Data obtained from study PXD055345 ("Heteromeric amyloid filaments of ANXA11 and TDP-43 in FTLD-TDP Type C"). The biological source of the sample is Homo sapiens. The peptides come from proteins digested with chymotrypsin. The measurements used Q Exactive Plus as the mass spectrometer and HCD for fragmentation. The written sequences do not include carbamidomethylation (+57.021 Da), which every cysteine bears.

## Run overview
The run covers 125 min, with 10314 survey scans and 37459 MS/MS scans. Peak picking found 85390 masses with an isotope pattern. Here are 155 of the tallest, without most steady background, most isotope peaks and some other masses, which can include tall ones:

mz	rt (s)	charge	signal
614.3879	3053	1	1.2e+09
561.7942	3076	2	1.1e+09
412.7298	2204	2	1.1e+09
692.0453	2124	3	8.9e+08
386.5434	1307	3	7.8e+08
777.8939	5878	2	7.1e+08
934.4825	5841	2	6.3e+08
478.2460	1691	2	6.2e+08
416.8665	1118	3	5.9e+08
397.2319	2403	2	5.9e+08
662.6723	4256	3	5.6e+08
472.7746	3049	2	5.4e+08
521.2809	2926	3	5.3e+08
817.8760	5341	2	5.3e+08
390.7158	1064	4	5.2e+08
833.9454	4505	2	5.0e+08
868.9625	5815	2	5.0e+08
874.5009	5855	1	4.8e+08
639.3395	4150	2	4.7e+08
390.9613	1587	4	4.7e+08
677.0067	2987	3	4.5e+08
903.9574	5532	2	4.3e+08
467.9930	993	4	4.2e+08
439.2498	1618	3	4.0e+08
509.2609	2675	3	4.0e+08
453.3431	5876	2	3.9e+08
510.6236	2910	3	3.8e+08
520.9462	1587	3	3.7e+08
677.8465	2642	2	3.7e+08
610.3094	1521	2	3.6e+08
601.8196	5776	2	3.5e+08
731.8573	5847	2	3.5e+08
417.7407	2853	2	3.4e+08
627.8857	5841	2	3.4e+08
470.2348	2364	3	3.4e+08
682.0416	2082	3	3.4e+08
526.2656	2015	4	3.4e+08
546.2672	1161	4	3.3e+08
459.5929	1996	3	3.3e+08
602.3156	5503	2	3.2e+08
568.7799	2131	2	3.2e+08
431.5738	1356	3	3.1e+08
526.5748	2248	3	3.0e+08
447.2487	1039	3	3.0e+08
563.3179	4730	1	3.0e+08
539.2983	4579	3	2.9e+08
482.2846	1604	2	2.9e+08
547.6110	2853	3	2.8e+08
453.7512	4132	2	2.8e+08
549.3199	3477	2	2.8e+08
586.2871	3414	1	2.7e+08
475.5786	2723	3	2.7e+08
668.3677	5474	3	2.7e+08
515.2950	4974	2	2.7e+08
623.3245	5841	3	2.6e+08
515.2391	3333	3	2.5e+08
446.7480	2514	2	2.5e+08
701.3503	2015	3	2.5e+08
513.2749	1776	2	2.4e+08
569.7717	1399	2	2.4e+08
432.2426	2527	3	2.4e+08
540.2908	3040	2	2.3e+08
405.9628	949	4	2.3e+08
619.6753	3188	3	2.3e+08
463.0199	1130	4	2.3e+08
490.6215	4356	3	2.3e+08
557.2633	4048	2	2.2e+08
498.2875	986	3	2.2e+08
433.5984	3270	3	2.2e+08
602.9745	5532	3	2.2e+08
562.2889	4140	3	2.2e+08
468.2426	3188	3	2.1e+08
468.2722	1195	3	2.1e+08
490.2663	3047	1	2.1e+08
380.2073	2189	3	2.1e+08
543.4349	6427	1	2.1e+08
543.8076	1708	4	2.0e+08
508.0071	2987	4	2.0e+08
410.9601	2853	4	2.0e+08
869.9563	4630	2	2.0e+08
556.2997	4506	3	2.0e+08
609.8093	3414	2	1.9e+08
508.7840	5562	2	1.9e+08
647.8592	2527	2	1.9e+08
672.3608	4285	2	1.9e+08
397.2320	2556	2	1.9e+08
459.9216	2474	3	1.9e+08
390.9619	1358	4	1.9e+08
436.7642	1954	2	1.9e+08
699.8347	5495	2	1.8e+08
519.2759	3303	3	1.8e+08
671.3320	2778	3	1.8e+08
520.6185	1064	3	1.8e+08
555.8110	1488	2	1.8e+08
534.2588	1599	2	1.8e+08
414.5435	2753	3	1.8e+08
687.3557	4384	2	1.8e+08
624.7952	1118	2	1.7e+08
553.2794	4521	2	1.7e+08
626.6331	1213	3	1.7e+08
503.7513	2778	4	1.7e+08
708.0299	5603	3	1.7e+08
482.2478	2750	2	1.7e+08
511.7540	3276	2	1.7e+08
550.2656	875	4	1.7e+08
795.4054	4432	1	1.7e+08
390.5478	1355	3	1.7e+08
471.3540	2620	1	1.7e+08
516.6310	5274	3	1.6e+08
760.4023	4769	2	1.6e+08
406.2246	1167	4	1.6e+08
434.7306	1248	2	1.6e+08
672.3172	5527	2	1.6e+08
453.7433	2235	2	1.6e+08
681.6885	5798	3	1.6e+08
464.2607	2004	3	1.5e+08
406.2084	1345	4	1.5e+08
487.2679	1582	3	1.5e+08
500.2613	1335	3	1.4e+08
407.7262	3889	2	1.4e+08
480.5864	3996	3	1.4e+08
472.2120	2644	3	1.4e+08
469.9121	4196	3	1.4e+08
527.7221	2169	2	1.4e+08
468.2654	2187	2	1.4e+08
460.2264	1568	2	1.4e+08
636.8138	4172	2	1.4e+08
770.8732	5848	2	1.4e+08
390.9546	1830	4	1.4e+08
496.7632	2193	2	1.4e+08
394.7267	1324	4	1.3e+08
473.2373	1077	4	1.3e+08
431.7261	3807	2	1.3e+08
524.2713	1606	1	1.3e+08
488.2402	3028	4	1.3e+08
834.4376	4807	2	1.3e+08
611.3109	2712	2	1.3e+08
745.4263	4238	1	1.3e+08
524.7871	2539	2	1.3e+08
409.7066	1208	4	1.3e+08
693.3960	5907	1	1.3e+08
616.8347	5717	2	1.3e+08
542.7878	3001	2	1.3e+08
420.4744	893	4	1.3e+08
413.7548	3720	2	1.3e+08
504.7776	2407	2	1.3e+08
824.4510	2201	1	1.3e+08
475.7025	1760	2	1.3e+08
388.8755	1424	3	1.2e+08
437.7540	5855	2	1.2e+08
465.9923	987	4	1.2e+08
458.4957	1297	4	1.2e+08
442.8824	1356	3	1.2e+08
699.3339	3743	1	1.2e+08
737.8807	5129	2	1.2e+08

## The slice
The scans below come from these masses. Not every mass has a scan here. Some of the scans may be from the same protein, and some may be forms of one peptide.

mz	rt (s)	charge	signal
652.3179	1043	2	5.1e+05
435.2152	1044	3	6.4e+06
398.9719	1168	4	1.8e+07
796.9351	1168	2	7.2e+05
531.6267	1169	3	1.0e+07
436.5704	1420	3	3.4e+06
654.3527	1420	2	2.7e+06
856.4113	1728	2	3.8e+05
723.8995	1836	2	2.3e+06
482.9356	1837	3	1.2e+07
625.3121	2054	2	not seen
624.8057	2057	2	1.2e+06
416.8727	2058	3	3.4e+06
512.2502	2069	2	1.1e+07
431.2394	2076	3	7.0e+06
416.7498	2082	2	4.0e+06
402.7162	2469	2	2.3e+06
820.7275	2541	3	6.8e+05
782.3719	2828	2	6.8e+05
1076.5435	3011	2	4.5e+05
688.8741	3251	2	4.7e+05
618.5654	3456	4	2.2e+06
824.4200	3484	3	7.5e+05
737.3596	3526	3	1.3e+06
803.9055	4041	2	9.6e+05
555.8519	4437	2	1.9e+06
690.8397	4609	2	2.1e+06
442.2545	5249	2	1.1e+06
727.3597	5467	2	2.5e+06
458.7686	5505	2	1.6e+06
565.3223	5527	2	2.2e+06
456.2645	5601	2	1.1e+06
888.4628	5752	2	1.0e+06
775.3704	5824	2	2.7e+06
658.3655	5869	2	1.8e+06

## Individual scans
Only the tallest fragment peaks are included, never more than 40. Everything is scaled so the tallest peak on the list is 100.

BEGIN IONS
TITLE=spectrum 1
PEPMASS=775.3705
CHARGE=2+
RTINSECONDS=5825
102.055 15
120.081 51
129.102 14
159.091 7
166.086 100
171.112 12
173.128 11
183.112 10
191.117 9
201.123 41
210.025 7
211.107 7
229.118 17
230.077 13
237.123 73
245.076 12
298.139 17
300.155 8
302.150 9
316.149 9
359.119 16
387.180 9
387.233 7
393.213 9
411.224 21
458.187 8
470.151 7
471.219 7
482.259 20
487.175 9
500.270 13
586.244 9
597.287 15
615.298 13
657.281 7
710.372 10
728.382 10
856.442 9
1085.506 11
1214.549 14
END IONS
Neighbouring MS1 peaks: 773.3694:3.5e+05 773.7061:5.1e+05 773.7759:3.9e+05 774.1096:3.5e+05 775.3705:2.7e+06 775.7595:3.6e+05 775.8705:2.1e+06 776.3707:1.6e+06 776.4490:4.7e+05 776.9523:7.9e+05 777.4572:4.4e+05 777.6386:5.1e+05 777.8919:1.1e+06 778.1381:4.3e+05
Labelled peaks: 166.09 (y1 +F), 237.12 (y2 +A), 229.12 (b2 +EV), 316.15 (b3 +S), 500.27 (b5 +LA), 615.30 (b6 +D), 728.38 (b7 +L), 856.44 (b8 +Q), 1085.51 (b10 +ND), 1214.55 (b11 +E), 211.11 (b2-H2O), 298.14 (b3-H2O), 411.22 (b4-H2O), 482.26 (b5-H2O), 597.29 (b6-H2O), 710.37 (b7-H2O), 102.06 (a1), 201.12 (a2), 171.11 (internal VA), 230.08 (internal ND), 245.08 (internal DE), 300.16 (internal LAD), 359.12 (internal NDE), 458.19 (internal NDEV), 471.22 (internal DLQN), 487.18 (internal QNDE), 120.08 (imm(F))
Possible identities:
- EVSLADLQNDEVAF (confident)

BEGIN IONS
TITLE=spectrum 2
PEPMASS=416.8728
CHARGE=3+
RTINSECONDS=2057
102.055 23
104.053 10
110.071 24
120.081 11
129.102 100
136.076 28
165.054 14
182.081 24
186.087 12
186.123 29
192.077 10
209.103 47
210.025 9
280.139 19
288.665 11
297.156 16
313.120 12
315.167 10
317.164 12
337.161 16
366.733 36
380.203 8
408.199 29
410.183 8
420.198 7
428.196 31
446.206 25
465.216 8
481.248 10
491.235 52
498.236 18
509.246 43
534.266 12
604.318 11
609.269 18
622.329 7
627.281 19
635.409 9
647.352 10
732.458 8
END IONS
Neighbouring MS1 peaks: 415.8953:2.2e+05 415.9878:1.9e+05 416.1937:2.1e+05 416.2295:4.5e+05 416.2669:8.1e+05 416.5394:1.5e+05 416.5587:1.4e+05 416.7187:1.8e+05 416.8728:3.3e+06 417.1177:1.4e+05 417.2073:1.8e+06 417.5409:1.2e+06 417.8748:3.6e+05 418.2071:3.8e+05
Labelled peaks: 182.08 (y1 +Y), 313.12 (y2 +M), 498.24 (y4 +GK), 627.28 (y5 +E), 209.10 (b2 +AH), 280.14 (b3 +A), 337.16 (b4 +G), 408.20 (b5 +A), 509.25 (b6 +T), 622.33 (b7 +L), 534.27 (b11++), 609.27 (y5-H2O), 491.24 (b6-H2O), 604.32 (b7-H2O), 380.20 (a5), 481.25 (a6), 186.12 (internal GK), 297.16 (internal EGK-H2O), 315.17 (internal EGK), 317.16 (internal GKM), 446.21 (internal EGKM), 102.06 (imm(E)), 104.05 (imm(M)), 110.07 (imm(H)), 136.08 (imm(Y))
Possible identities:
- AHAGATLEGKMY (confident)

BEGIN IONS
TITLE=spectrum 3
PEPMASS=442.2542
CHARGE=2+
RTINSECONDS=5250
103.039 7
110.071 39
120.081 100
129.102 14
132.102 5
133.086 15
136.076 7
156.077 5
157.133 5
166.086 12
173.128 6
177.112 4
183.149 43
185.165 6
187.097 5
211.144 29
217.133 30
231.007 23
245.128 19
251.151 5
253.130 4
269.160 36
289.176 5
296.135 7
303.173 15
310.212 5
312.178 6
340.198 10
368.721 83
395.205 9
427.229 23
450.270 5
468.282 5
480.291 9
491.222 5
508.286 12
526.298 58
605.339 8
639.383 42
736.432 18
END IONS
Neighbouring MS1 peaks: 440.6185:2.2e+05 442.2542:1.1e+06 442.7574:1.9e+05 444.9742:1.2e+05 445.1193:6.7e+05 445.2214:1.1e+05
Labelled peaks: 132.10 (y1 +L), 269.16 (y2 +H), 340.20 (y3 +A), 427.23 (y4 +S), 526.30 (y5 +V), 639.38 (y6 +L), 736.43 (y7 +P), 368.72 (y7++), 245.13 (b2 +FP), 251.15 (y2-H2O), 508.29 (y5-H2O), 217.13 (a2), 183.15 (internal PL-CO), 211.14 (internal PL), 296.14 (internal SAH), 310.21 (internal PLV), 395.21 (internal VSAH), 468.28 (internal PLVSA), 605.34 (internal PLVSAH), 110.07 (imm(H)), 120.08 (imm(F))
Possible identities:
- FPLVSAHL (confident)

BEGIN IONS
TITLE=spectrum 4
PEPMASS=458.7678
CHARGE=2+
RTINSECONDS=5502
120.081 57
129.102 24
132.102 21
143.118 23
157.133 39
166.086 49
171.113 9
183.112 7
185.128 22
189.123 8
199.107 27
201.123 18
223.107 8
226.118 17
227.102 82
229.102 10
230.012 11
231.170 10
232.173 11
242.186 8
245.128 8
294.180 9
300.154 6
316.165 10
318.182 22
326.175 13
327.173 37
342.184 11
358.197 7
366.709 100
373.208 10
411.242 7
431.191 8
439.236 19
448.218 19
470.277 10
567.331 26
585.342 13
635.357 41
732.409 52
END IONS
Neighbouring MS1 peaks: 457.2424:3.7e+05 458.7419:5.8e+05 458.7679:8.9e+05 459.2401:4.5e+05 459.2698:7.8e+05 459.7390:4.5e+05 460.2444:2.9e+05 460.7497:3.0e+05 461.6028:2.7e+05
Labelled peaks: 166.09 (y1 +F), 294.18 (y2 +K), 635.36 (y5 +PML), 318.18 (y5++), 732.41 (y6 +P), 366.71 (y6++), 185.13 (b2 +LA), 358.20 (y6-NH3++), 157.13 (a2), 229.10 (internal PM), 242.19 (internal LK), 342.18 (internal PML), 439.24 (internal PPML), 470.28 (internal PMLK), 567.33 (internal PPMLK), 120.08 (imm(F))
Possible identities:
- LAPPMLKF (confident)

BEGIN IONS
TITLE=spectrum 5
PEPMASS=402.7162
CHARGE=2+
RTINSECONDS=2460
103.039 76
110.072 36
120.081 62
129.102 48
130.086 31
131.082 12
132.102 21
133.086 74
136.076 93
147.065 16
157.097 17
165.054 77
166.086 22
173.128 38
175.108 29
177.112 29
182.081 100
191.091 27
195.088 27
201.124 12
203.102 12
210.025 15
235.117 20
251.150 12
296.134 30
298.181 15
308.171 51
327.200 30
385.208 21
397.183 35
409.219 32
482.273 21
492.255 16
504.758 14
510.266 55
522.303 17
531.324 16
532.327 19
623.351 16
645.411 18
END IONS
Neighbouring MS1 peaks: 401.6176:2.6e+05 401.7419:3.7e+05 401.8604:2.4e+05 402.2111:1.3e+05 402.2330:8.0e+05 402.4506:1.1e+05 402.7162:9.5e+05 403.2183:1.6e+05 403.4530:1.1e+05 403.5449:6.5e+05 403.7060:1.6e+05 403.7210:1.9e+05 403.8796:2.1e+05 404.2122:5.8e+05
Labelled peaks: 182.08 (y1 +Y), 203.10 (b2 +TT), 397.18 (b4 +GH), 510.27 (b5 +L), 623.35 (b6 +I), 492.26 (b5-H2O), 175.11 (a2), 482.27 (a5), 296.13 (internal TGH), 308.17 (internal GHL), 409.22 (internal TGHL), 110.07 (imm(H)), 136.08 (imm(Y))
Possible identities:
- TTGHLIY (likely)

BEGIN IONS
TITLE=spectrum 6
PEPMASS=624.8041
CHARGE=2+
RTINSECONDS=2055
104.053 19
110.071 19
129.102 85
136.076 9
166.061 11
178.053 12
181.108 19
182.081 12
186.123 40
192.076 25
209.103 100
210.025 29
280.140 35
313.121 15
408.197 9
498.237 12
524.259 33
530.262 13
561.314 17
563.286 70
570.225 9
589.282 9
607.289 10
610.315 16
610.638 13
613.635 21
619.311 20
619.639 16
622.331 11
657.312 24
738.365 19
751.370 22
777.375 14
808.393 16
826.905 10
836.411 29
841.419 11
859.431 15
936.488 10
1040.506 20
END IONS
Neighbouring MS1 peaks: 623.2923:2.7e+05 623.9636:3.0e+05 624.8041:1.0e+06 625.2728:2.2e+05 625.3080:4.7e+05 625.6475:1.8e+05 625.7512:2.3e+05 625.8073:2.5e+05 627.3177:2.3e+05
Same neutral mass as scan 2, in a different charge state and at about the same time. Recurring here: scan 2's b2, b3, b5, b7, y1, y2 and y4.
Labelled peaks: 182.08 (y1 +Y), 313.12 (y2 +M), 498.24 (y4 +GK), 1040.51 (y10), 589.28 (y11++ +H), 209.10 (b2 +AH), 280.14 (b3 +A), 408.20 (b5 +GA), 622.33 (b7 +TL), 751.37 (b8 +E), 808.39 (b9 +G), 936.49 (b10 +K), 181.11 (a2), 104.05 (imm(M)), 110.07 (imm(H)), 136.08 (imm(Y))
Possible identities:
- AHAGATLEGKMY (confident)

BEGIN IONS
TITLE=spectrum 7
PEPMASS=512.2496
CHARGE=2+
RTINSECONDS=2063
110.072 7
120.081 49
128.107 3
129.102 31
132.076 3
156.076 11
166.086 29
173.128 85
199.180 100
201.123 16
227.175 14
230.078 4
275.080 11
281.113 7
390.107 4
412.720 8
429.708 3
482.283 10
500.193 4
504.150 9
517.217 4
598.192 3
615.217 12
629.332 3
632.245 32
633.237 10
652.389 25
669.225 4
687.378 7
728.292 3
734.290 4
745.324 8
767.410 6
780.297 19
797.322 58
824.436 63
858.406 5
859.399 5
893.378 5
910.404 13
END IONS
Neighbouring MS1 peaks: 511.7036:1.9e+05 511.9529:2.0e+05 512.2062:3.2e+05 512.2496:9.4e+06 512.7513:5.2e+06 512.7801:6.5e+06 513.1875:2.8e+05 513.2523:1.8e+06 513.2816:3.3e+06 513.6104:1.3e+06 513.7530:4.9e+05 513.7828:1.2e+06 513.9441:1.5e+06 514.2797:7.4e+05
Labelled peaks: 166.09 (y1 +F), 281.11 (y2 +D), 669.23 (y5 +NCN), 797.32 (y6 +K), 910.40 (y7 +I), 227.18 (b2 +LI), 629.33 (b5 +KNC), 858.41 (b7 +ND), 429.71 (b7++), 780.30 (y6-NH3), 893.38 (y7-NH3), 199.18 (a2), 230.08 (internal ND), 275.08 (internal NC), 390.11 (internal CND), 504.15 (internal NCND), 517.22 (internal KNCN), 120.08 (imm(F))
Possible identities:
- LIKNCNDF (confident)

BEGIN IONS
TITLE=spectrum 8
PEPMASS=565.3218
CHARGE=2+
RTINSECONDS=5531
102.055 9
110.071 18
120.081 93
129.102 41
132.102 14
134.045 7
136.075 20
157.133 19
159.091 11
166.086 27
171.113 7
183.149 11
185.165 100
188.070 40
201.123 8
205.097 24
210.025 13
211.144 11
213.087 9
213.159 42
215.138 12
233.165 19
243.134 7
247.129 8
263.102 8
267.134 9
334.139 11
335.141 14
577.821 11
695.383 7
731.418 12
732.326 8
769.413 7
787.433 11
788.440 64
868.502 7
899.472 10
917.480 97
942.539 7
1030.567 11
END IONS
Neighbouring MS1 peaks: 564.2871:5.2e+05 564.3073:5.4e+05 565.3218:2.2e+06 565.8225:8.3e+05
Labelled peaks: 205.10 (y1 +W), 731.42 (y6), 788.44 (y7 +G), 917.48 (y8 +E), 1030.57 (y9 +L), 213.16 (b2 +VL), 899.47 (y8-H2O), 185.17 (a2), 171.11 (internal GI), 201.12 (internal SL), 215.14 (internal LE-CO), 243.13 (internal LE), 102.06 (imm(E)), 159.09 (imm(W))
Possible identities:
- VLEGGIRSLW (confident)

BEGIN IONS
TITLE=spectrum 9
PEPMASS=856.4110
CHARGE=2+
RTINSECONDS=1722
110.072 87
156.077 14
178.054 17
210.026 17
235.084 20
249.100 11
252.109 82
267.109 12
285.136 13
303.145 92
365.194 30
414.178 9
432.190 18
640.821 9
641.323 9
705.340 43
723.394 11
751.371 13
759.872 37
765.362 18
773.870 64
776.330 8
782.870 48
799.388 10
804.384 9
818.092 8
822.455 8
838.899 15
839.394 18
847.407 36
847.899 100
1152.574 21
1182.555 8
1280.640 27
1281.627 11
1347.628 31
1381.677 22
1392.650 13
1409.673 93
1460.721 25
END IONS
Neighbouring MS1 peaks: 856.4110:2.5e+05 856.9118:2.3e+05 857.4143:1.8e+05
Labelled peaks: 303.15 (y2 +HF), 432.19 (y3 +E), 776.33 (y6 +SEQ), 1347.63 (y11), 1460.72 (y12 +I), 799.39 (y13++ +H), 252.11 (b2 +NH), 365.19 (b3 +I), 723.39 (b6 +TTR), 822.46 (b7 +V), 1152.57 (b10 +NSE), 1280.64 (b11 +Q), 640.82 (b11++), 1409.67 (b12 +E), 705.34 (b12++), 773.87 (b13++ +H), 285.14 (y2-H2O), 414.18 (y3-H2O), 235.08 (b2-NH3), 1392.65 (b12-NH3), 765.36 (b13-NH3++), 1381.68 (a12), 847.41 (prec-H2O++), 847.90 (prec-NH3++), 249.10 (internal EH-H2O), 267.11 (internal EH), 110.07 (imm(H)), 641.32 (b11++ 13C)
Possible identities:
- NHITTRVNSEQEHF (confident)

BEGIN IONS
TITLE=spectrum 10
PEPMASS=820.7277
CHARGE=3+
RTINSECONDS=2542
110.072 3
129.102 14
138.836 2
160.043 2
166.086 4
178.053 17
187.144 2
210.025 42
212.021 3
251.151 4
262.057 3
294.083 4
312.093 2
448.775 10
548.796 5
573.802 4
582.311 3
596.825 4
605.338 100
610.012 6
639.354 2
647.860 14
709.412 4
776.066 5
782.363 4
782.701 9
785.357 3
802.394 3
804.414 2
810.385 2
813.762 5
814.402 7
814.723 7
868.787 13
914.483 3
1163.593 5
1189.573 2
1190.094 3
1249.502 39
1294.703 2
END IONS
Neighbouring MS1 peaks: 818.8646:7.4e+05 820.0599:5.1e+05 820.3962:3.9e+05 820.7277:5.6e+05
Labelled peaks: nothing assigned
Possible identities: no peptide assigned

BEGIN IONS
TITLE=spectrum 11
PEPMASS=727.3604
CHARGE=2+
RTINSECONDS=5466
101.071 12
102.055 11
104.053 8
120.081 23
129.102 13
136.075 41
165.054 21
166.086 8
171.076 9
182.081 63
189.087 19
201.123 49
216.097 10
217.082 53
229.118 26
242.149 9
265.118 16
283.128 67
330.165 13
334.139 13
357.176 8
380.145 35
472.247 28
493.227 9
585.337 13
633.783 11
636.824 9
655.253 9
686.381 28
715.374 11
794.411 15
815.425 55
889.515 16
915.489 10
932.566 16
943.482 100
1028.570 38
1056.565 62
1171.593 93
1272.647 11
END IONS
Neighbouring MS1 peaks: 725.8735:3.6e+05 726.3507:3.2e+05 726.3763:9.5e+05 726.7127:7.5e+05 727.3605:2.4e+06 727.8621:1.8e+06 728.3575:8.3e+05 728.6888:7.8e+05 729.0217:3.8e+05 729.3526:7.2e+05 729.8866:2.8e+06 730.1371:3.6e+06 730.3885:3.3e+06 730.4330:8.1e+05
Labelled peaks: 182.08 (y1 +Y), 283.13 (y2 +T), 229.12 (b2 +DL), 472.25 (b4 +SR), 585.34 (b5 +L), 686.38 (b6 +T), 815.43 (b7 +E), 943.48 (b8 +Q), 1056.57 (b9 +L), 1171.59 (b10 +D), 1272.65 (b11 +T), 636.82 (b11++), 265.12 (y2-H2O), 380.15 (y3-H2O), 493.23 (y4-H2O), 201.12 (a2), 915.49 (a8), 1028.57 (a9), 189.09 (internal DT-CO), 217.08 (internal DT), 242.15 (internal QL), 330.17 (internal LDT), 357.18 (internal QLD), 101.07 (imm(Q)), 102.06 (imm(E)), 136.08 (imm(Y))
Possible identities:
- DLSRLTEQLDTY (confident)

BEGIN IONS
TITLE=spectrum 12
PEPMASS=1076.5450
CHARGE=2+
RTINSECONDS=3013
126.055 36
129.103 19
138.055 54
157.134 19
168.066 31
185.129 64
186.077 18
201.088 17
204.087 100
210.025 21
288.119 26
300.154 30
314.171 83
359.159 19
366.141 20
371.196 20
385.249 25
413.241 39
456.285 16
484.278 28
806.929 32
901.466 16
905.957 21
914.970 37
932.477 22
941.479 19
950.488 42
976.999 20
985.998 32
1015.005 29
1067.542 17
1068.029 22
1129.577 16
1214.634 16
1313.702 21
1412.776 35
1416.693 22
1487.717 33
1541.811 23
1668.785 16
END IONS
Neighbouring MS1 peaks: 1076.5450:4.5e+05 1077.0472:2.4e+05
Labelled peaks: 1668.79 (y16), 185.13 (b2 +LA), 314.17 (b3 +E), 413.24 (b4 +V), 484.28 (b5 +A), 1214.63 (b12), 1313.70 (b13 +V), 1412.78 (b14 +V), 1541.81 (b15 +E), 806.93 (b16++ +A), 914.97 (b18++ +SE), 950.49 (b19++ +A), 986.00 (b20++ +A), 905.96 (b18-H2O++), 941.48 (b19-H2O++), 977.00 (b20-H2O++), 157.13 (a2), 1067.54 (prec-H2O++), 1068.03 (prec-NH3++), 201.09 (internal AE), 288.12 (internal EAS), 300.15 (internal AEV), 359.16 (internal ASEA)
Possible identities:
- LAEVASGEKKNSVVEASEAAY (confident)

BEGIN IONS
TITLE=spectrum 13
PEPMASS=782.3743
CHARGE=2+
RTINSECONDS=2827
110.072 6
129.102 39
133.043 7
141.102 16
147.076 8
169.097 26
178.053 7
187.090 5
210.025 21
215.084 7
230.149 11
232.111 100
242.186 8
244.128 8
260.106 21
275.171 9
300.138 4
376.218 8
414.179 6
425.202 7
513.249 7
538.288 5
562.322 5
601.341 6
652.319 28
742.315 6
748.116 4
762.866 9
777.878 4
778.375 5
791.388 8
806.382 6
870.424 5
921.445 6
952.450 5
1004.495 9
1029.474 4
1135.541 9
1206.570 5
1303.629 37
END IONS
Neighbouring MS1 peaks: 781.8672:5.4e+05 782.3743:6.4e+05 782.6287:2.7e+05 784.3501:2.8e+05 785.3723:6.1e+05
Labelled peaks: nothing assigned
Possible identities: no reliable match

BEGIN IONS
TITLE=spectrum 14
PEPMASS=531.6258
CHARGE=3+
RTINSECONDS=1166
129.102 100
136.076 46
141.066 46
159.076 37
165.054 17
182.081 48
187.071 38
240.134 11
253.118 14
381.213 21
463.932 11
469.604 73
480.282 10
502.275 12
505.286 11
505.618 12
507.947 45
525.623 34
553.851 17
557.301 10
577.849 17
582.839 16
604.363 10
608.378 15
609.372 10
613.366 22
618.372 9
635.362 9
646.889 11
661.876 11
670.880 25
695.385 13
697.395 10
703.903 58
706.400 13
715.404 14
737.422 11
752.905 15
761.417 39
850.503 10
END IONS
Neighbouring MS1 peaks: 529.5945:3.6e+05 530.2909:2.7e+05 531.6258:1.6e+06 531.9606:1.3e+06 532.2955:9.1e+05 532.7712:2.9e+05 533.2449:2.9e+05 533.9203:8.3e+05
Labelled peaks: 182.08 (y1 +Y), 253.12 (y2 +A), 381.21 (y3 +K), 480.28 (y4 +V), 608.38 (y5 +K), 737.42 (y6 +E), 850.50 (y7 +L), 553.85 (y9++ +KK), 618.37 (y10++ +E), 703.90 (y12++ +GN), 469.60 (y12+++), 761.42 (y13++ +D), 507.95 (y13+++), 187.07 (b2 +AD), 557.30 (b10++), 670.88 (b12++ +VK), 706.40 (b13++ +A), 609.37 (y10-H2O++), 695.39 (y12-NH3++), 752.91 (y13-NH3++), 661.88 (b12-H2O++), 697.40 (b13-H2O++), 159.08 (a2), 525.62 (prec-H2O+++), 136.08 (imm(Y))
Possible identities:
- ADGNEKKLEKVKAY (confident)

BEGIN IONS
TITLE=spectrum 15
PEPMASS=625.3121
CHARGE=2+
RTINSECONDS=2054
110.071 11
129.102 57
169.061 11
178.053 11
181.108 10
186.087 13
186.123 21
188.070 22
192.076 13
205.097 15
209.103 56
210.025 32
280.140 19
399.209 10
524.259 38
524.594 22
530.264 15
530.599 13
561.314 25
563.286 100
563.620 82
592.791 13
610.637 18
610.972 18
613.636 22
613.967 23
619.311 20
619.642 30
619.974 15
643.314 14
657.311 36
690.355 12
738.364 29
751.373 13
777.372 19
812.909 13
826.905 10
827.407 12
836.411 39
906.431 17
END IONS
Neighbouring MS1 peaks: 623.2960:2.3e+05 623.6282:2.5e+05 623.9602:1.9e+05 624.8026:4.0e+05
Labelled peaks: nothing assigned
Possible identities: unidentified

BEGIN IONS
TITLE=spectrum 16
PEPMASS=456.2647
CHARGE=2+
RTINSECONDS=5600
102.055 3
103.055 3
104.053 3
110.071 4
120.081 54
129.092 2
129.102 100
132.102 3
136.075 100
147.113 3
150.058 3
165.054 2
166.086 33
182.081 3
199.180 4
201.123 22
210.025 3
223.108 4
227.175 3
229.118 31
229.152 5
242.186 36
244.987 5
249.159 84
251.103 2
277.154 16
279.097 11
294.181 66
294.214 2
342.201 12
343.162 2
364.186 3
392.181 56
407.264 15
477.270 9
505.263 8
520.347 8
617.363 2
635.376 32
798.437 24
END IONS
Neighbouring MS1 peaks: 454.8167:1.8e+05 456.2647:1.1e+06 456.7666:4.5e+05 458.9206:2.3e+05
Labelled peaks: 166.09 (y1 +F), 294.18 (y2 +K), 407.26 (y3 +I), 520.35 (y4 +I), 635.38 (y5 +D), 798.44 (y6 +Y), 277.15 (b2 +IY), 392.18 (b3 +D), 505.26 (b4 +I), 617.36 (y5-H2O), 249.16 (a2), 364.19 (a3), 477.27 (a4), 199.18 (internal II-CO), 201.12 (internal DI-CO), 227.18 (internal II), 229.12 (internal DI), 242.19 (internal IK), 251.10 (internal YD-CO), 279.10 (internal YD), 342.20 (internal DII), 120.08 (imm(F)), 136.08 (imm(Y))
Possible identities:
- IYDIIKF (confident)

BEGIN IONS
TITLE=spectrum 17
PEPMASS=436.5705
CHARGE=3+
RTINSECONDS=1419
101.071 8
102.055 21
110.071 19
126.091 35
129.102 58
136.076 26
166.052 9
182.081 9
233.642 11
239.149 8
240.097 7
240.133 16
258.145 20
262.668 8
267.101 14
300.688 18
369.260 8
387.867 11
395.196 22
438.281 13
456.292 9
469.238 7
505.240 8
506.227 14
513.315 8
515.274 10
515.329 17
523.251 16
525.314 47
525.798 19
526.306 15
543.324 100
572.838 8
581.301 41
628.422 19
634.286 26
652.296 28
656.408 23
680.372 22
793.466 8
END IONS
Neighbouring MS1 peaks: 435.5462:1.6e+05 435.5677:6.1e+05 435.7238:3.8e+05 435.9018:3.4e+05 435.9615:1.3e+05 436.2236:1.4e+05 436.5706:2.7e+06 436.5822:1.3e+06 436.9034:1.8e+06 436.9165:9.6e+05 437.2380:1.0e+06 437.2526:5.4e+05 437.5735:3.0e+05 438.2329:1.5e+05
Labelled peaks: 166.05 (y1 +M(+15.99)), 267.10 (y2 +T), 395.20 (y3 +K), 523.25 (y4 +Q), 652.30 (y5 +E), 369.26 (b3 +RVI), 456.29 (b4 +S), 543.32 (b5 +S), 656.41 (b6 +I), 505.24 (y4-H2O), 506.23 (y4-NH3), 634.29 (y5-H2O), 239.15 (b2-NH3), 438.28 (b4-H2O), 525.31 (b5-H2O), 515.33 (a5), 101.07 (imm(Q)), 102.06 (imm(E))
Possible identities:
- RVISSIEQKTM(+15.99) (confident)

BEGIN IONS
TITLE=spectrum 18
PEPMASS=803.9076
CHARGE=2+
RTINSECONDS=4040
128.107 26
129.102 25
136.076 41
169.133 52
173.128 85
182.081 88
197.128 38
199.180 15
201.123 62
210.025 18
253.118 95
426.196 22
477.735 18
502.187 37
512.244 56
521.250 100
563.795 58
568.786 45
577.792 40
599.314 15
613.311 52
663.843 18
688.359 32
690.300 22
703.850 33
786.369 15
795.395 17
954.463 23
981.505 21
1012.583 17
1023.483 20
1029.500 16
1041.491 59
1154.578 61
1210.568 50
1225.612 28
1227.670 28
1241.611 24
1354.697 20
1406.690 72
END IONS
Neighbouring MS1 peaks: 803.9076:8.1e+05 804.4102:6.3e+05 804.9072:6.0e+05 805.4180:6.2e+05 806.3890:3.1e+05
Labelled peaks: 182.08 (y1 +Y), 253.12 (y2 +A), 981.51 (y9), 1210.57 (y11 +ND), 1406.69 (y13 +PV), 703.85 (y13++), 201.12 (b2 +VT), 1154.58 (b11), 577.79 (b11++), 1241.61 (b12 +S), 1354.70 (b13 +I), 426.20 (y8-NH3++), 568.79 (b11-H2O++), 173.13 (a2), 795.40 (prec-NH3++), 169.13 (internal PV-CO), 197.13 (internal PV), 136.08 (imm(Y))
Possible identities:
- VTPVNDLRGSDSIAY (confident)

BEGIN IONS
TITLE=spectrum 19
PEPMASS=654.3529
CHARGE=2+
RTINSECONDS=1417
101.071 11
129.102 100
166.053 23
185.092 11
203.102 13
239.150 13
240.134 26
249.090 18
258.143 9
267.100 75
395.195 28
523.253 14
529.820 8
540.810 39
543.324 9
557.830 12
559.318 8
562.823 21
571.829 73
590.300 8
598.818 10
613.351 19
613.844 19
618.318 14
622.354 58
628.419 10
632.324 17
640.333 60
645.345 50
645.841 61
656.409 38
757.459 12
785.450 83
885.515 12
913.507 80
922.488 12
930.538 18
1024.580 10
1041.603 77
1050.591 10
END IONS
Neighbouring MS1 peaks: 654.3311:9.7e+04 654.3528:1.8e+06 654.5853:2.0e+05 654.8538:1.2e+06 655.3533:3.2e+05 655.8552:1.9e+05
The same neutral mass as scan 17, at another charge and at about the same time. The peaks in common include scan 17's b5, b6, y1, y2, y3 and y4.
Labelled peaks: 166.05 (y1 +M(+15.99)), 267.10 (y2 +T), 395.20 (y3 +K), 523.25 (y4 +Q), 543.32 (b5), 656.41 (b6 +I), 785.45 (b7 +E), 913.51 (b8 +Q), 1041.60 (b9 +K), 571.83 (b10++ +T), 203.10 (y2-CH4SO), 249.09 (y2-H2O), 239.15 (b2-NH3), 1024.58 (b9-NH3), 562.82 (b10-H2O++), 757.46 (a7), 885.52 (a8), 622.35 (prec-CH4SO++), 645.35 (prec-H2O++), 645.84 (prec-NH3++), 101.07 (imm(Q))
Possible identities:
- RVISSIEQKTM(+15.99) (confident)

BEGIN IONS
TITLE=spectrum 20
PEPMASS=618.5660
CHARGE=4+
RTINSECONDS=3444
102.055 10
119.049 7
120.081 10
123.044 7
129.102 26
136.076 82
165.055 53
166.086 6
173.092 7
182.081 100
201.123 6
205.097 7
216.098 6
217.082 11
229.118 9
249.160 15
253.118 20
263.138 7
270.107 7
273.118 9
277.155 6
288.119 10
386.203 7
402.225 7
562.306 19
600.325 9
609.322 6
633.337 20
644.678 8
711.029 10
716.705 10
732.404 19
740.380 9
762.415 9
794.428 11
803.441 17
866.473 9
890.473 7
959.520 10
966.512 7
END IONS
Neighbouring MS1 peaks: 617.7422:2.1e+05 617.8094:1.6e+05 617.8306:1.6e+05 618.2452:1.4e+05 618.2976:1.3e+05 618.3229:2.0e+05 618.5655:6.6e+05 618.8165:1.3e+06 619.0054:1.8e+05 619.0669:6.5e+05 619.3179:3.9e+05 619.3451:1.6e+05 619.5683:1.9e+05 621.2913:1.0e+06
Compared with scan 12, this peptide measures about 319.16 Da heavier. Moved by the same mass, divided by the ion's charge: scan 12's b3 to 633.34 (b5 here), b4 to 732.40 (b6 here), b5 to 803.44 (b7 here), b16++ to 966.51 (b18++ here).
Labelled peaks: 182.08 (y1 +Y), 253.12 (y2 +A), 633.34 (b5), 732.40 (b6 +V), 803.44 (b7 +A), 402.23 (b7++), 890.47 (b8 +S), 866.47 (b16++), 966.51 (b18++ +EA), 644.68 (b18+++), 716.71 (b20+++ +SE), 740.38 (b21+++ +A), 201.12 (internal EV-CO), 216.10 (internal ASG), 217.08 (internal SE), 229.12 (internal EV), 249.16 (internal YL-CO), 270.11 (internal EAS-H2O), 277.16 (internal YL), 288.12 (internal EAS), 102.06 (imm(E)), 136.08 (imm(Y))
Possible identities:
- RYLAEVASGEKKNSVVEASEAAY (probable)

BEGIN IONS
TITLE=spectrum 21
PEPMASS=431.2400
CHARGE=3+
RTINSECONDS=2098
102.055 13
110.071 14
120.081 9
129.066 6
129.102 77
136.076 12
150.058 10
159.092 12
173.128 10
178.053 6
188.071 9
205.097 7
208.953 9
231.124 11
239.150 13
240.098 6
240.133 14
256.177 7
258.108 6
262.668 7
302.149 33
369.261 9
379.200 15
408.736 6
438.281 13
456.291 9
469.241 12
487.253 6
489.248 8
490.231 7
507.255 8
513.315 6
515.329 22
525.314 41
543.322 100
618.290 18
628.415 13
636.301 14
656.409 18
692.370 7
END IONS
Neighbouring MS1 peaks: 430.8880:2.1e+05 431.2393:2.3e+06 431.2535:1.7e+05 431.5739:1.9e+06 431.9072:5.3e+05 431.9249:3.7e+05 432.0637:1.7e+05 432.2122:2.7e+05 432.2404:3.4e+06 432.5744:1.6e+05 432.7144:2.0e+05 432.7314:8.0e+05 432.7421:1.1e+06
Against scan 17, this peptide measures about 15.99 Da lighter. Shared peaks include scan 17's b3, b4, b5 and b6. Shifted by that mass: that scan's y1 to 150.06, y3 to 379.20, y4 to 507.26, y5 to 636.30.
Labelled peaks: 150.06 (y1 +M), 379.20 (y3 +KT), 507.26 (y4 +Q), 636.30 (y5 +E), 256.18 (b2 +RV), 369.26 (b3 +I), 456.29 (b4 +S), 543.32 (b5 +S), 656.41 (b6 +I), 489.25 (y4-H2O), 490.23 (y4-NH3), 618.29 (y5-H2O), 239.15 (b2-NH3), 120.08 (b2-NH3++), 438.28 (b4-H2O), 525.31 (b5-H2O), 515.33 (a5), 628.42 (a6), 240.10 (internal EQ-H2O), 258.11 (internal EQ), 487.25 (internal EQKT), 102.06 (imm(E))
Possible identities:
- RVISSIEQKTM (confident)

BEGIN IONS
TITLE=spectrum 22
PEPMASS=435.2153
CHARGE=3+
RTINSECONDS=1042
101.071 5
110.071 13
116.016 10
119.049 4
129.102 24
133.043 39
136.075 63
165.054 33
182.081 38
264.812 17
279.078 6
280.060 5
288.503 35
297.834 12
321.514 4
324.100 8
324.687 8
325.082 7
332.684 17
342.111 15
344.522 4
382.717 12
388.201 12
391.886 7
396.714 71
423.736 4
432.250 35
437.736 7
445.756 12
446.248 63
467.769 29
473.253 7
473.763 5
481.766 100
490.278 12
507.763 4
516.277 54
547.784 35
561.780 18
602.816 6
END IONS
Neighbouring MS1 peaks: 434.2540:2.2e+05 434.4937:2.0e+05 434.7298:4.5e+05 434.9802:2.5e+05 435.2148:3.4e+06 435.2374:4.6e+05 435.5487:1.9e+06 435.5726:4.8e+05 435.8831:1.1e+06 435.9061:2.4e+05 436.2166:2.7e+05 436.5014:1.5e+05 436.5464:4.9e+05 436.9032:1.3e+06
Labelled peaks: 182.08 (y1 +Y), 342.11 (y2 +C), 332.68 (b5++), 396.71 (b6++ +Q), 446.25 (b7++ +V), 481.77 (b8++ +A), 561.78 (b9++ +C), 324.10 (y2-H2O), 388.20 (b6-NH3++), 437.74 (b7-NH3++), 473.25 (b8-NH3++), 101.07 (imm(Q)), 110.07 (imm(H)), 133.04 (imm(C(cam))), 136.08 (imm(Y))
Possible identities:
- RRDVHQVACY (confident)

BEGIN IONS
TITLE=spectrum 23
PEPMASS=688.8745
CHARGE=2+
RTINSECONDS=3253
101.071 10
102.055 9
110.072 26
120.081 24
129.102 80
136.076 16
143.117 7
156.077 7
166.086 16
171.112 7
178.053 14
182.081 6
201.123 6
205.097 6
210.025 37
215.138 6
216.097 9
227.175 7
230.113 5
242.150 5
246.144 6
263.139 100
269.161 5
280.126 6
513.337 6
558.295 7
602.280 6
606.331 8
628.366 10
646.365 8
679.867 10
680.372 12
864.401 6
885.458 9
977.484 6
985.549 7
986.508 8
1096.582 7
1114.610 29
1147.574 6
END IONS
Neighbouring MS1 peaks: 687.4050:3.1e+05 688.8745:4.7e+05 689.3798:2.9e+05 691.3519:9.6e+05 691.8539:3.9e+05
Labelled peaks: 166.09 (y1 +F), 263.14 (y2 +P), 864.40 (y7), 977.48 (y8 +I), 513.34 (b5), 628.37 (b6 +D), 985.55 (b9 +KTQ), 1114.61 (b10 +E), 606.33 (b11++ +P), 269.16 (b3-H2O), 1096.58 (b10-H2O), 679.87 (prec-H2O++), 680.37 (prec-NH3++), 143.12 (internal GL-CO), 171.11 (internal GL), 227.18 (internal LI), 230.11 (internal TQ), 101.07 (imm(Q)), 102.06 (imm(E)), 120.08 (imm(F))
Possible identities:
- KTGLIDKTQEPF (confident)

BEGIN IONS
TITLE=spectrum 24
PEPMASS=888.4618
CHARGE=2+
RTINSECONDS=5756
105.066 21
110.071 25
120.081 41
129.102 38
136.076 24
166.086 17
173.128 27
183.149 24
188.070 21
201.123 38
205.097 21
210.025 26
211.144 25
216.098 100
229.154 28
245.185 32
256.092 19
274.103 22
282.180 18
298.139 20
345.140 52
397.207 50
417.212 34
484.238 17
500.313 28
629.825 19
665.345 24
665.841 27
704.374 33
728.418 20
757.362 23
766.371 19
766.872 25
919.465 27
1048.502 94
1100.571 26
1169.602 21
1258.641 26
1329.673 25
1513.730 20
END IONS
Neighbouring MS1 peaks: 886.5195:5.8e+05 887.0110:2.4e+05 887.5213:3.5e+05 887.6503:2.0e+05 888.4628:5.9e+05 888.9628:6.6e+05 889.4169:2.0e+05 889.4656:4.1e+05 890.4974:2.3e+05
Labelled peaks: 245.19 (y2 +LL), 728.42 (y7), 216.10 (b2 +SQ), 345.14 (b3 +E), 919.47 (b8), 1048.50 (b9 +E), 1258.64 (b11 +PL), 629.83 (b11++), 1329.67 (b12 +A), 665.35 (b12++), 766.37 (b14++ +DS), 1513.73 (b14-H2O), 757.36 (b14-H2O++), 173.13 (internal SL-CO), 183.15 (internal PL-CO), 201.12 (internal SL), 211.14 (internal PL), 256.09 (internal ADS-H2O), 274.10 (internal ADS), 282.18 (internal PLA), 397.21 (internal PLAD), 484.24 (internal PLADS), 704.37 (internal PQLHVE), 110.07 (imm(H)), 665.84 (b12++ 13C), 766.87 (b14++ 13C)
Possible identities:
- SQEPQLHVEPLADSLL (probable)

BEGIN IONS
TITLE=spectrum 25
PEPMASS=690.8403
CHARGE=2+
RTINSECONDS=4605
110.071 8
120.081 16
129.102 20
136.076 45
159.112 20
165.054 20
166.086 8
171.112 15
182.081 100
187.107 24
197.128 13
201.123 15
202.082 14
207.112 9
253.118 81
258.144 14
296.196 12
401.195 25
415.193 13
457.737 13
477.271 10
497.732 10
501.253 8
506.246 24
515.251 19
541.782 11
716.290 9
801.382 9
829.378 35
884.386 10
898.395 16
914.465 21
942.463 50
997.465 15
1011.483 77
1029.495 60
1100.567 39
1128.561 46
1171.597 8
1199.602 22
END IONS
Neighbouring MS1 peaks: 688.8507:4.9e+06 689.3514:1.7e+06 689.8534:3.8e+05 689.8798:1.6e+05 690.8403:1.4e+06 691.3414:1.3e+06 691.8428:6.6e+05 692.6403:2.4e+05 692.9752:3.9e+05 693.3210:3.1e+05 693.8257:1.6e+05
Labelled peaks: 182.08 (y1 +Y), 253.12 (y2 +A), 202.08 (b2 +SN), 716.29 (b6), 829.38 (b7 +L), 415.19 (b7++), 942.46 (b8 +L), 1029.50 (b9 +S), 515.25 (b9++), 1128.56 (b10 +V), 1199.60 (b11 +A), 1011.48 (b9-H2O), 506.25 (b9-H2O++), 801.38 (a7), 914.47 (a8), 1100.57 (a10), 1171.60 (a11), 159.11 (internal SV-CO), 171.11 (internal VA), 187.11 (internal SV), 201.12 (internal LS), 258.14 (internal SVA), 136.08 (imm(Y))
Possible identities:
- SNEDRNLLSVAY (confident)

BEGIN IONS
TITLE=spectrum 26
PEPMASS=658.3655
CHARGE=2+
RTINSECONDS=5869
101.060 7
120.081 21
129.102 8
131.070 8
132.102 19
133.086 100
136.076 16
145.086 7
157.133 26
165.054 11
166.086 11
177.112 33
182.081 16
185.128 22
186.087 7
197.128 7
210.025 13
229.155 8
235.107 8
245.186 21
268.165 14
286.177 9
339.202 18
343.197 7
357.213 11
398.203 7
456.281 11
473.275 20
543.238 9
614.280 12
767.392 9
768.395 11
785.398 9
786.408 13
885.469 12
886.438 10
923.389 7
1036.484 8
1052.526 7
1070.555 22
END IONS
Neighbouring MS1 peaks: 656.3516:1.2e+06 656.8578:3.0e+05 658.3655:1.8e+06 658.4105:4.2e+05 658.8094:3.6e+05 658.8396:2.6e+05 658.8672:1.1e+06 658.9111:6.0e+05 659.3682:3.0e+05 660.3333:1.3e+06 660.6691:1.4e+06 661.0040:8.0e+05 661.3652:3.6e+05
Labelled peaks: 132.10 (y1 +L), 245.19 (y2 +I), 185.13 (b2 +AL), 286.18 (b3 +T), 357.21 (b4 +A), 456.28 (b5 +V), 785.40 (b8 +AEE), 268.17 (b3-H2O), 339.20 (b4-H2O), 767.39 (b8-H2O), 1052.53 (b11-H2O), 157.13 (a2), 343.20 (internal TAVA), 768.40 (b8-H2O 13C), 786.41 (b8 13C)
Possible identities:
- ALTAVAEEVN(+0.98)AIL picked at isotope +1 (likely)
- ALTAVAEEVNAIL picked at isotope +2 (unlikely)
Either deamidation, or the instrument picked a heavier isotope.

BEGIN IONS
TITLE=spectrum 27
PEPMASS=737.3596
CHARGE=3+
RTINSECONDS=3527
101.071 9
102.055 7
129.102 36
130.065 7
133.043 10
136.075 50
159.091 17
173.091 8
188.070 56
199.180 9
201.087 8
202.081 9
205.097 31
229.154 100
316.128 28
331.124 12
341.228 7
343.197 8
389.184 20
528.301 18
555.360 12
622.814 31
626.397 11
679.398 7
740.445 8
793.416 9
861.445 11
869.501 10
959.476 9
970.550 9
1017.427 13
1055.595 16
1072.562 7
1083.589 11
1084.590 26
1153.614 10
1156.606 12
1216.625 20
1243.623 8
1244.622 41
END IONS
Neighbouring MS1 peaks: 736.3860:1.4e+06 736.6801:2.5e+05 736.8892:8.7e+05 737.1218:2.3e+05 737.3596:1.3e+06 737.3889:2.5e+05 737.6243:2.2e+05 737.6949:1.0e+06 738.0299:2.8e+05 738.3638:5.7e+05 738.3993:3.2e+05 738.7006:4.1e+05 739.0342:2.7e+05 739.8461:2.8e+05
Labelled peaks: 205.10 (y1 +W), 202.08 (b2 +SN), 331.12 (b3 +E), 959.48 (b9), 1072.56 (b10 +I), 793.42 (b14++), 316.13 (y2-H2O), 101.07 (imm(Q)), 102.06 (imm(E)), 136.08 (imm(Y)), 159.09 (imm(W))
Possible identities:
- SNELKQSTAIQKQEYQEW (probable)

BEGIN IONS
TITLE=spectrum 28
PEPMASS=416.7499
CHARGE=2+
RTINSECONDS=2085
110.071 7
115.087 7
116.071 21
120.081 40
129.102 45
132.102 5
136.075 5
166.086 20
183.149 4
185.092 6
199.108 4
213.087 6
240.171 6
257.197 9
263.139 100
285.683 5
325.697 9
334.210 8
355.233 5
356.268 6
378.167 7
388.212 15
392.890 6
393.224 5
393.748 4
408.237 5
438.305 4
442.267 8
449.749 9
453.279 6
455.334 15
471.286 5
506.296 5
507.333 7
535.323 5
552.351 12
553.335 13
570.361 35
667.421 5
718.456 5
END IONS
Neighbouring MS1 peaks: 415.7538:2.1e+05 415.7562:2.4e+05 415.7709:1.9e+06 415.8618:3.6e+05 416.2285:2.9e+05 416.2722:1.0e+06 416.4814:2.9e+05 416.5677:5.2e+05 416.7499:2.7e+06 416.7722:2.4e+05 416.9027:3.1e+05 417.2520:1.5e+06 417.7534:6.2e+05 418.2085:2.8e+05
Labelled peaks: 166.09 (y1 +F), 263.14 (y2 +P), 378.17 (y3 +D), 257.20 (b2 +KK), 356.27 (b3 +V), 455.33 (b4 +V), 570.36 (b5 +D), 285.68 (b5++), 334.21 (b6++ +P), 240.17 (b2-NH3), 438.31 (b4-NH3), 552.35 (b5-H2O), 553.34 (b5-NH3), 325.70 (b6-NH3++), 408.24 (prec-NH3++), 185.09 (internal DP-CO), 213.09 (internal DP), 442.27 (internal KVVD), 120.08 (imm(F))
Possible identities:
- KKVVDPF (confident)

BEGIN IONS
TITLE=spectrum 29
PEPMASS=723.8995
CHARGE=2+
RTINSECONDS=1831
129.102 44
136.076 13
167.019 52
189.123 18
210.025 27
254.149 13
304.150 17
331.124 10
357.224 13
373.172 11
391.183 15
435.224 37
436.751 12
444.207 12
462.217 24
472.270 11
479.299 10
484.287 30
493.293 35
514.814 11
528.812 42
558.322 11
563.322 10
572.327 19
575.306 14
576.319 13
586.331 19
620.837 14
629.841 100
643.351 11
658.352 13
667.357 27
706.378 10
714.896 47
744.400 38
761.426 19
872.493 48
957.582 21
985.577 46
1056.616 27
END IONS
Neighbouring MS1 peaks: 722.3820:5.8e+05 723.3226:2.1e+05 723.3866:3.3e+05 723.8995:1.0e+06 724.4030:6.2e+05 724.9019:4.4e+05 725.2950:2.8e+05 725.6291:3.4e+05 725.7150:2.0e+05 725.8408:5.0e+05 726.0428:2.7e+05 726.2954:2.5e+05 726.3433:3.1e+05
Labelled peaks: 189.12 (y2 +GL), 304.15 (y3 +D), 391.18 (y4 +S), 462.22 (y5 +A), 575.31 (y6 +I), 357.22 (b3 +VTR), 586.33 (b5 +TQ), 643.35 (b6 +G), 744.40 (b7 +T), 872.49 (b8 +K), 436.75 (b8++), 985.58 (b9 +I), 493.29 (b9++), 1056.62 (b10 +A), 528.81 (b10++), 572.33 (b11++ +S), 629.84 (b12++ +D), 658.35 (b13++ +G), 373.17 (y4-H2O), 444.21 (y5-H2O), 484.29 (b9-H2O++), 563.32 (b11-H2O++), 620.84 (b12-H2O++), 957.58 (a9), 714.90 (prec-H2O++), 331.12 (internal ASDG)
Possible identities:
- VTRTQGTKIASDGL (confident)

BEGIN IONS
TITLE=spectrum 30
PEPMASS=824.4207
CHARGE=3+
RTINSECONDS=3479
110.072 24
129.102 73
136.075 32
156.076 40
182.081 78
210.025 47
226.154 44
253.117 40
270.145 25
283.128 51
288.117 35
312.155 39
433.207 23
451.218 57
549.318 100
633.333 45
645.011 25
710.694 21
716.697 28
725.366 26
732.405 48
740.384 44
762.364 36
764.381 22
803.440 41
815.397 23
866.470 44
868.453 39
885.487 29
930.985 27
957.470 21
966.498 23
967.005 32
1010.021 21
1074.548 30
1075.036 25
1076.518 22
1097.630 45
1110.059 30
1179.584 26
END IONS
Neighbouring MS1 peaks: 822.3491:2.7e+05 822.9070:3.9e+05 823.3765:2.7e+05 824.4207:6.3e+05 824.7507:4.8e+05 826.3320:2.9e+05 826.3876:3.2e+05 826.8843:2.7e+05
The same neutral mass as scan 20, at another charge. Shared peaks include that scan's b5, b6, b7, b16++, b18++, y1 and y2.
Labelled peaks: 182.08 (y1 +Y), 253.12 (y2 +A), 633.33 (b5), 732.41 (b6 +V), 803.44 (b7 +A), 1076.52 (b10 +SGE), 866.47 (b16++), 930.99 (b17++ +E), 966.50 (b18++ +A), 1010.02 (b19++ +S), 1074.55 (b20++ +E), 1110.06 (b21++ +A), 288.12 (internal EAS), 136.08 (imm(Y)), 967.01 (b18++ 13C)
Possible identities:
- RYLAEVASGEKKNSVVEASEAAY (confident)

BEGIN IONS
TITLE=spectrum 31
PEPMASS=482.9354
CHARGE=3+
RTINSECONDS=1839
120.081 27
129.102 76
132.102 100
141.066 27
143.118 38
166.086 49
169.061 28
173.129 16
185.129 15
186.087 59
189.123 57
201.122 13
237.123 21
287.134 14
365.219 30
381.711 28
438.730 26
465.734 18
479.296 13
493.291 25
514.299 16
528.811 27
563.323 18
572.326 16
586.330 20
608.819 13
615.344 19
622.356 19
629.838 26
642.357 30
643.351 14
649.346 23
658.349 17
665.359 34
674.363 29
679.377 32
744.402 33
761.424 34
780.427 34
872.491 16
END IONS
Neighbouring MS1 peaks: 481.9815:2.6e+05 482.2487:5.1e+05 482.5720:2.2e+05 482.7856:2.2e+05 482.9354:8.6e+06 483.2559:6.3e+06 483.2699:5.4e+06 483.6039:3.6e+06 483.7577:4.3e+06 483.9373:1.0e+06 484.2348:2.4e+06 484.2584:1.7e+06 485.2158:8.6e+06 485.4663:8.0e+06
Same neutral mass as scan 29, in a different charge state and at about the same time. The peaks in common include scan 29's b7, b8, b9++, b10++, b11++, b12++, b13++ and y2.
Labelled peaks: 132.10 (y1 +L), 189.12 (y2 +G), 674.36 (y13++), 201.12 (b2 +VT), 586.33 (b5 +RTQ), 643.35 (b6 +G), 744.40 (b7 +T), 872.49 (b8 +K), 493.29 (b9++ +I), 528.81 (b10++ +A), 572.33 (b11++ +S), 629.84 (b12++ +D), 658.35 (b13++ +G), 665.36 (y13-H2O++), 563.32 (b11-H2O++), 649.35 (b13-H2O++), 173.13 (a2), 185.13 (internal IA), 186.09 (internal QG), 287.13 (internal TQG)
Possible identities:
- VTRTQGTKIASDGL (confident)

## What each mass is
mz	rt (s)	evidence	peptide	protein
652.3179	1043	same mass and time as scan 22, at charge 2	RRDVHQVACY	KLHL22
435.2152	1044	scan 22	RRDVHQVACY	KLHL22
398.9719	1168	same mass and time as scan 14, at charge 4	ADGNEKKLEKVKAY	YWHAH
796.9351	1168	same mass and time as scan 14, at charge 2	ADGNEKKLEKVKAY	YWHAH
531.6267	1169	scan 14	ADGNEKKLEKVKAY	YWHAH
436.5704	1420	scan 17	RVISSIEQKTM(+15.99)	YWHAH
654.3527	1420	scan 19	RVISSIEQKTM(+15.99)	YWHAH
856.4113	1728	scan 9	NHITTRVNSEQEHF	ADD1
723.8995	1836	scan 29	VTRTQGTKIASDGL	RPS3A
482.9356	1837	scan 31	VTRTQGTKIASDGL	RPS3A
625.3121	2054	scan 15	unassigned	-
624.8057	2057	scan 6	AHAGATLEGKMY	KLHL22
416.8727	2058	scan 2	AHAGATLEGKMY	KLHL22
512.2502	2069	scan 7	LIKNCNDF	YWHAH
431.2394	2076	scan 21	RVISSIEQKTM	YWHAH
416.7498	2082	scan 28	KKVVDPF	RPS3A
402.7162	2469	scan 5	TTGHLIY (uncertain)	-
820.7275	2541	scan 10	unassigned	-
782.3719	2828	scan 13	unassigned	-
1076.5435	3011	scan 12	LAEVASGEKKNSVVEASEAAY	YWHAH
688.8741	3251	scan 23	KTGLIDKTQEPF	RNGTT
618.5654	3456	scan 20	RYLAEVASGEKKNSVVEASEAAY	YWHAH
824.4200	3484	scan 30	RYLAEVASGEKKNSVVEASEAAY	YWHAH
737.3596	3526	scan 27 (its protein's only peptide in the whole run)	SNELKQSTAIQKQEYQEW	FERRY3 (rests on one peptide)
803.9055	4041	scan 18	VTPVNDLRGSDSIAY	ADD1
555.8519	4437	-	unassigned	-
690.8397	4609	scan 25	SNEDRNLLSVAY	YWHAH
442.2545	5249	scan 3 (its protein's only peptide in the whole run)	FPLVSAHL	TEX10 (rests on one peptide)
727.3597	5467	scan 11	DLSRLTEQLDTY	KLHL22
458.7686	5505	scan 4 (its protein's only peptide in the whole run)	LAPPMLKF	SHANK2 (rests on one peptide)
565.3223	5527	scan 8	VLEGGIRSLW	SLC25A23
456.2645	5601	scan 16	IYDIIKF	RNGTT
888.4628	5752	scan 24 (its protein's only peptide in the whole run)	SQEPQLHVEPLADSLL	TRAPPC10 (rests on one peptide)
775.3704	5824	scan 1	EVSLADLQNDEVAF	RPS3A
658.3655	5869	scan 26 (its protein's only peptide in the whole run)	ALTAVAEEVN(+0.98)AIL picked at isotope +1 (uncertain)	PTPRN2 (or a close relative) (rests on one peptide)

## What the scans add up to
- Scans 1, 28, 29 and 31: 3 peptides of Small ribosomal subunit protein eS1 (RPS3A, P61247). These scans cover residues 19-25, 49-62 and 68-81 of its 264 residues.
- Scans 2, 6, 11 and 22: 3 peptides of Kelch-like protein 22 (KLHL22, Q53GT1). These scans cover residues 163-174, 438-449 and 508-517 of its 634 residues.
- Scans 7, 12, 14, 17, 19, 20, 21, 25 and 30: 6 peptides of 14-3-3 protein eta (YWHAH, Q04917). These scans cover residues 38-49, 61-85, 108-115 and 132-154 of its 246 residues.
- Scans 9 and 18: 2 peptides of Alpha-adducin (ADD1, P35611). These scans cover residues 124-138 and 167-180 of its 737 residues.
- Scans 16 and 23: 2 peptides of mRNA-capping enzyme (RNGTT, O60942). These scans cover residues 361-367 and 397-408 of its 597 residues.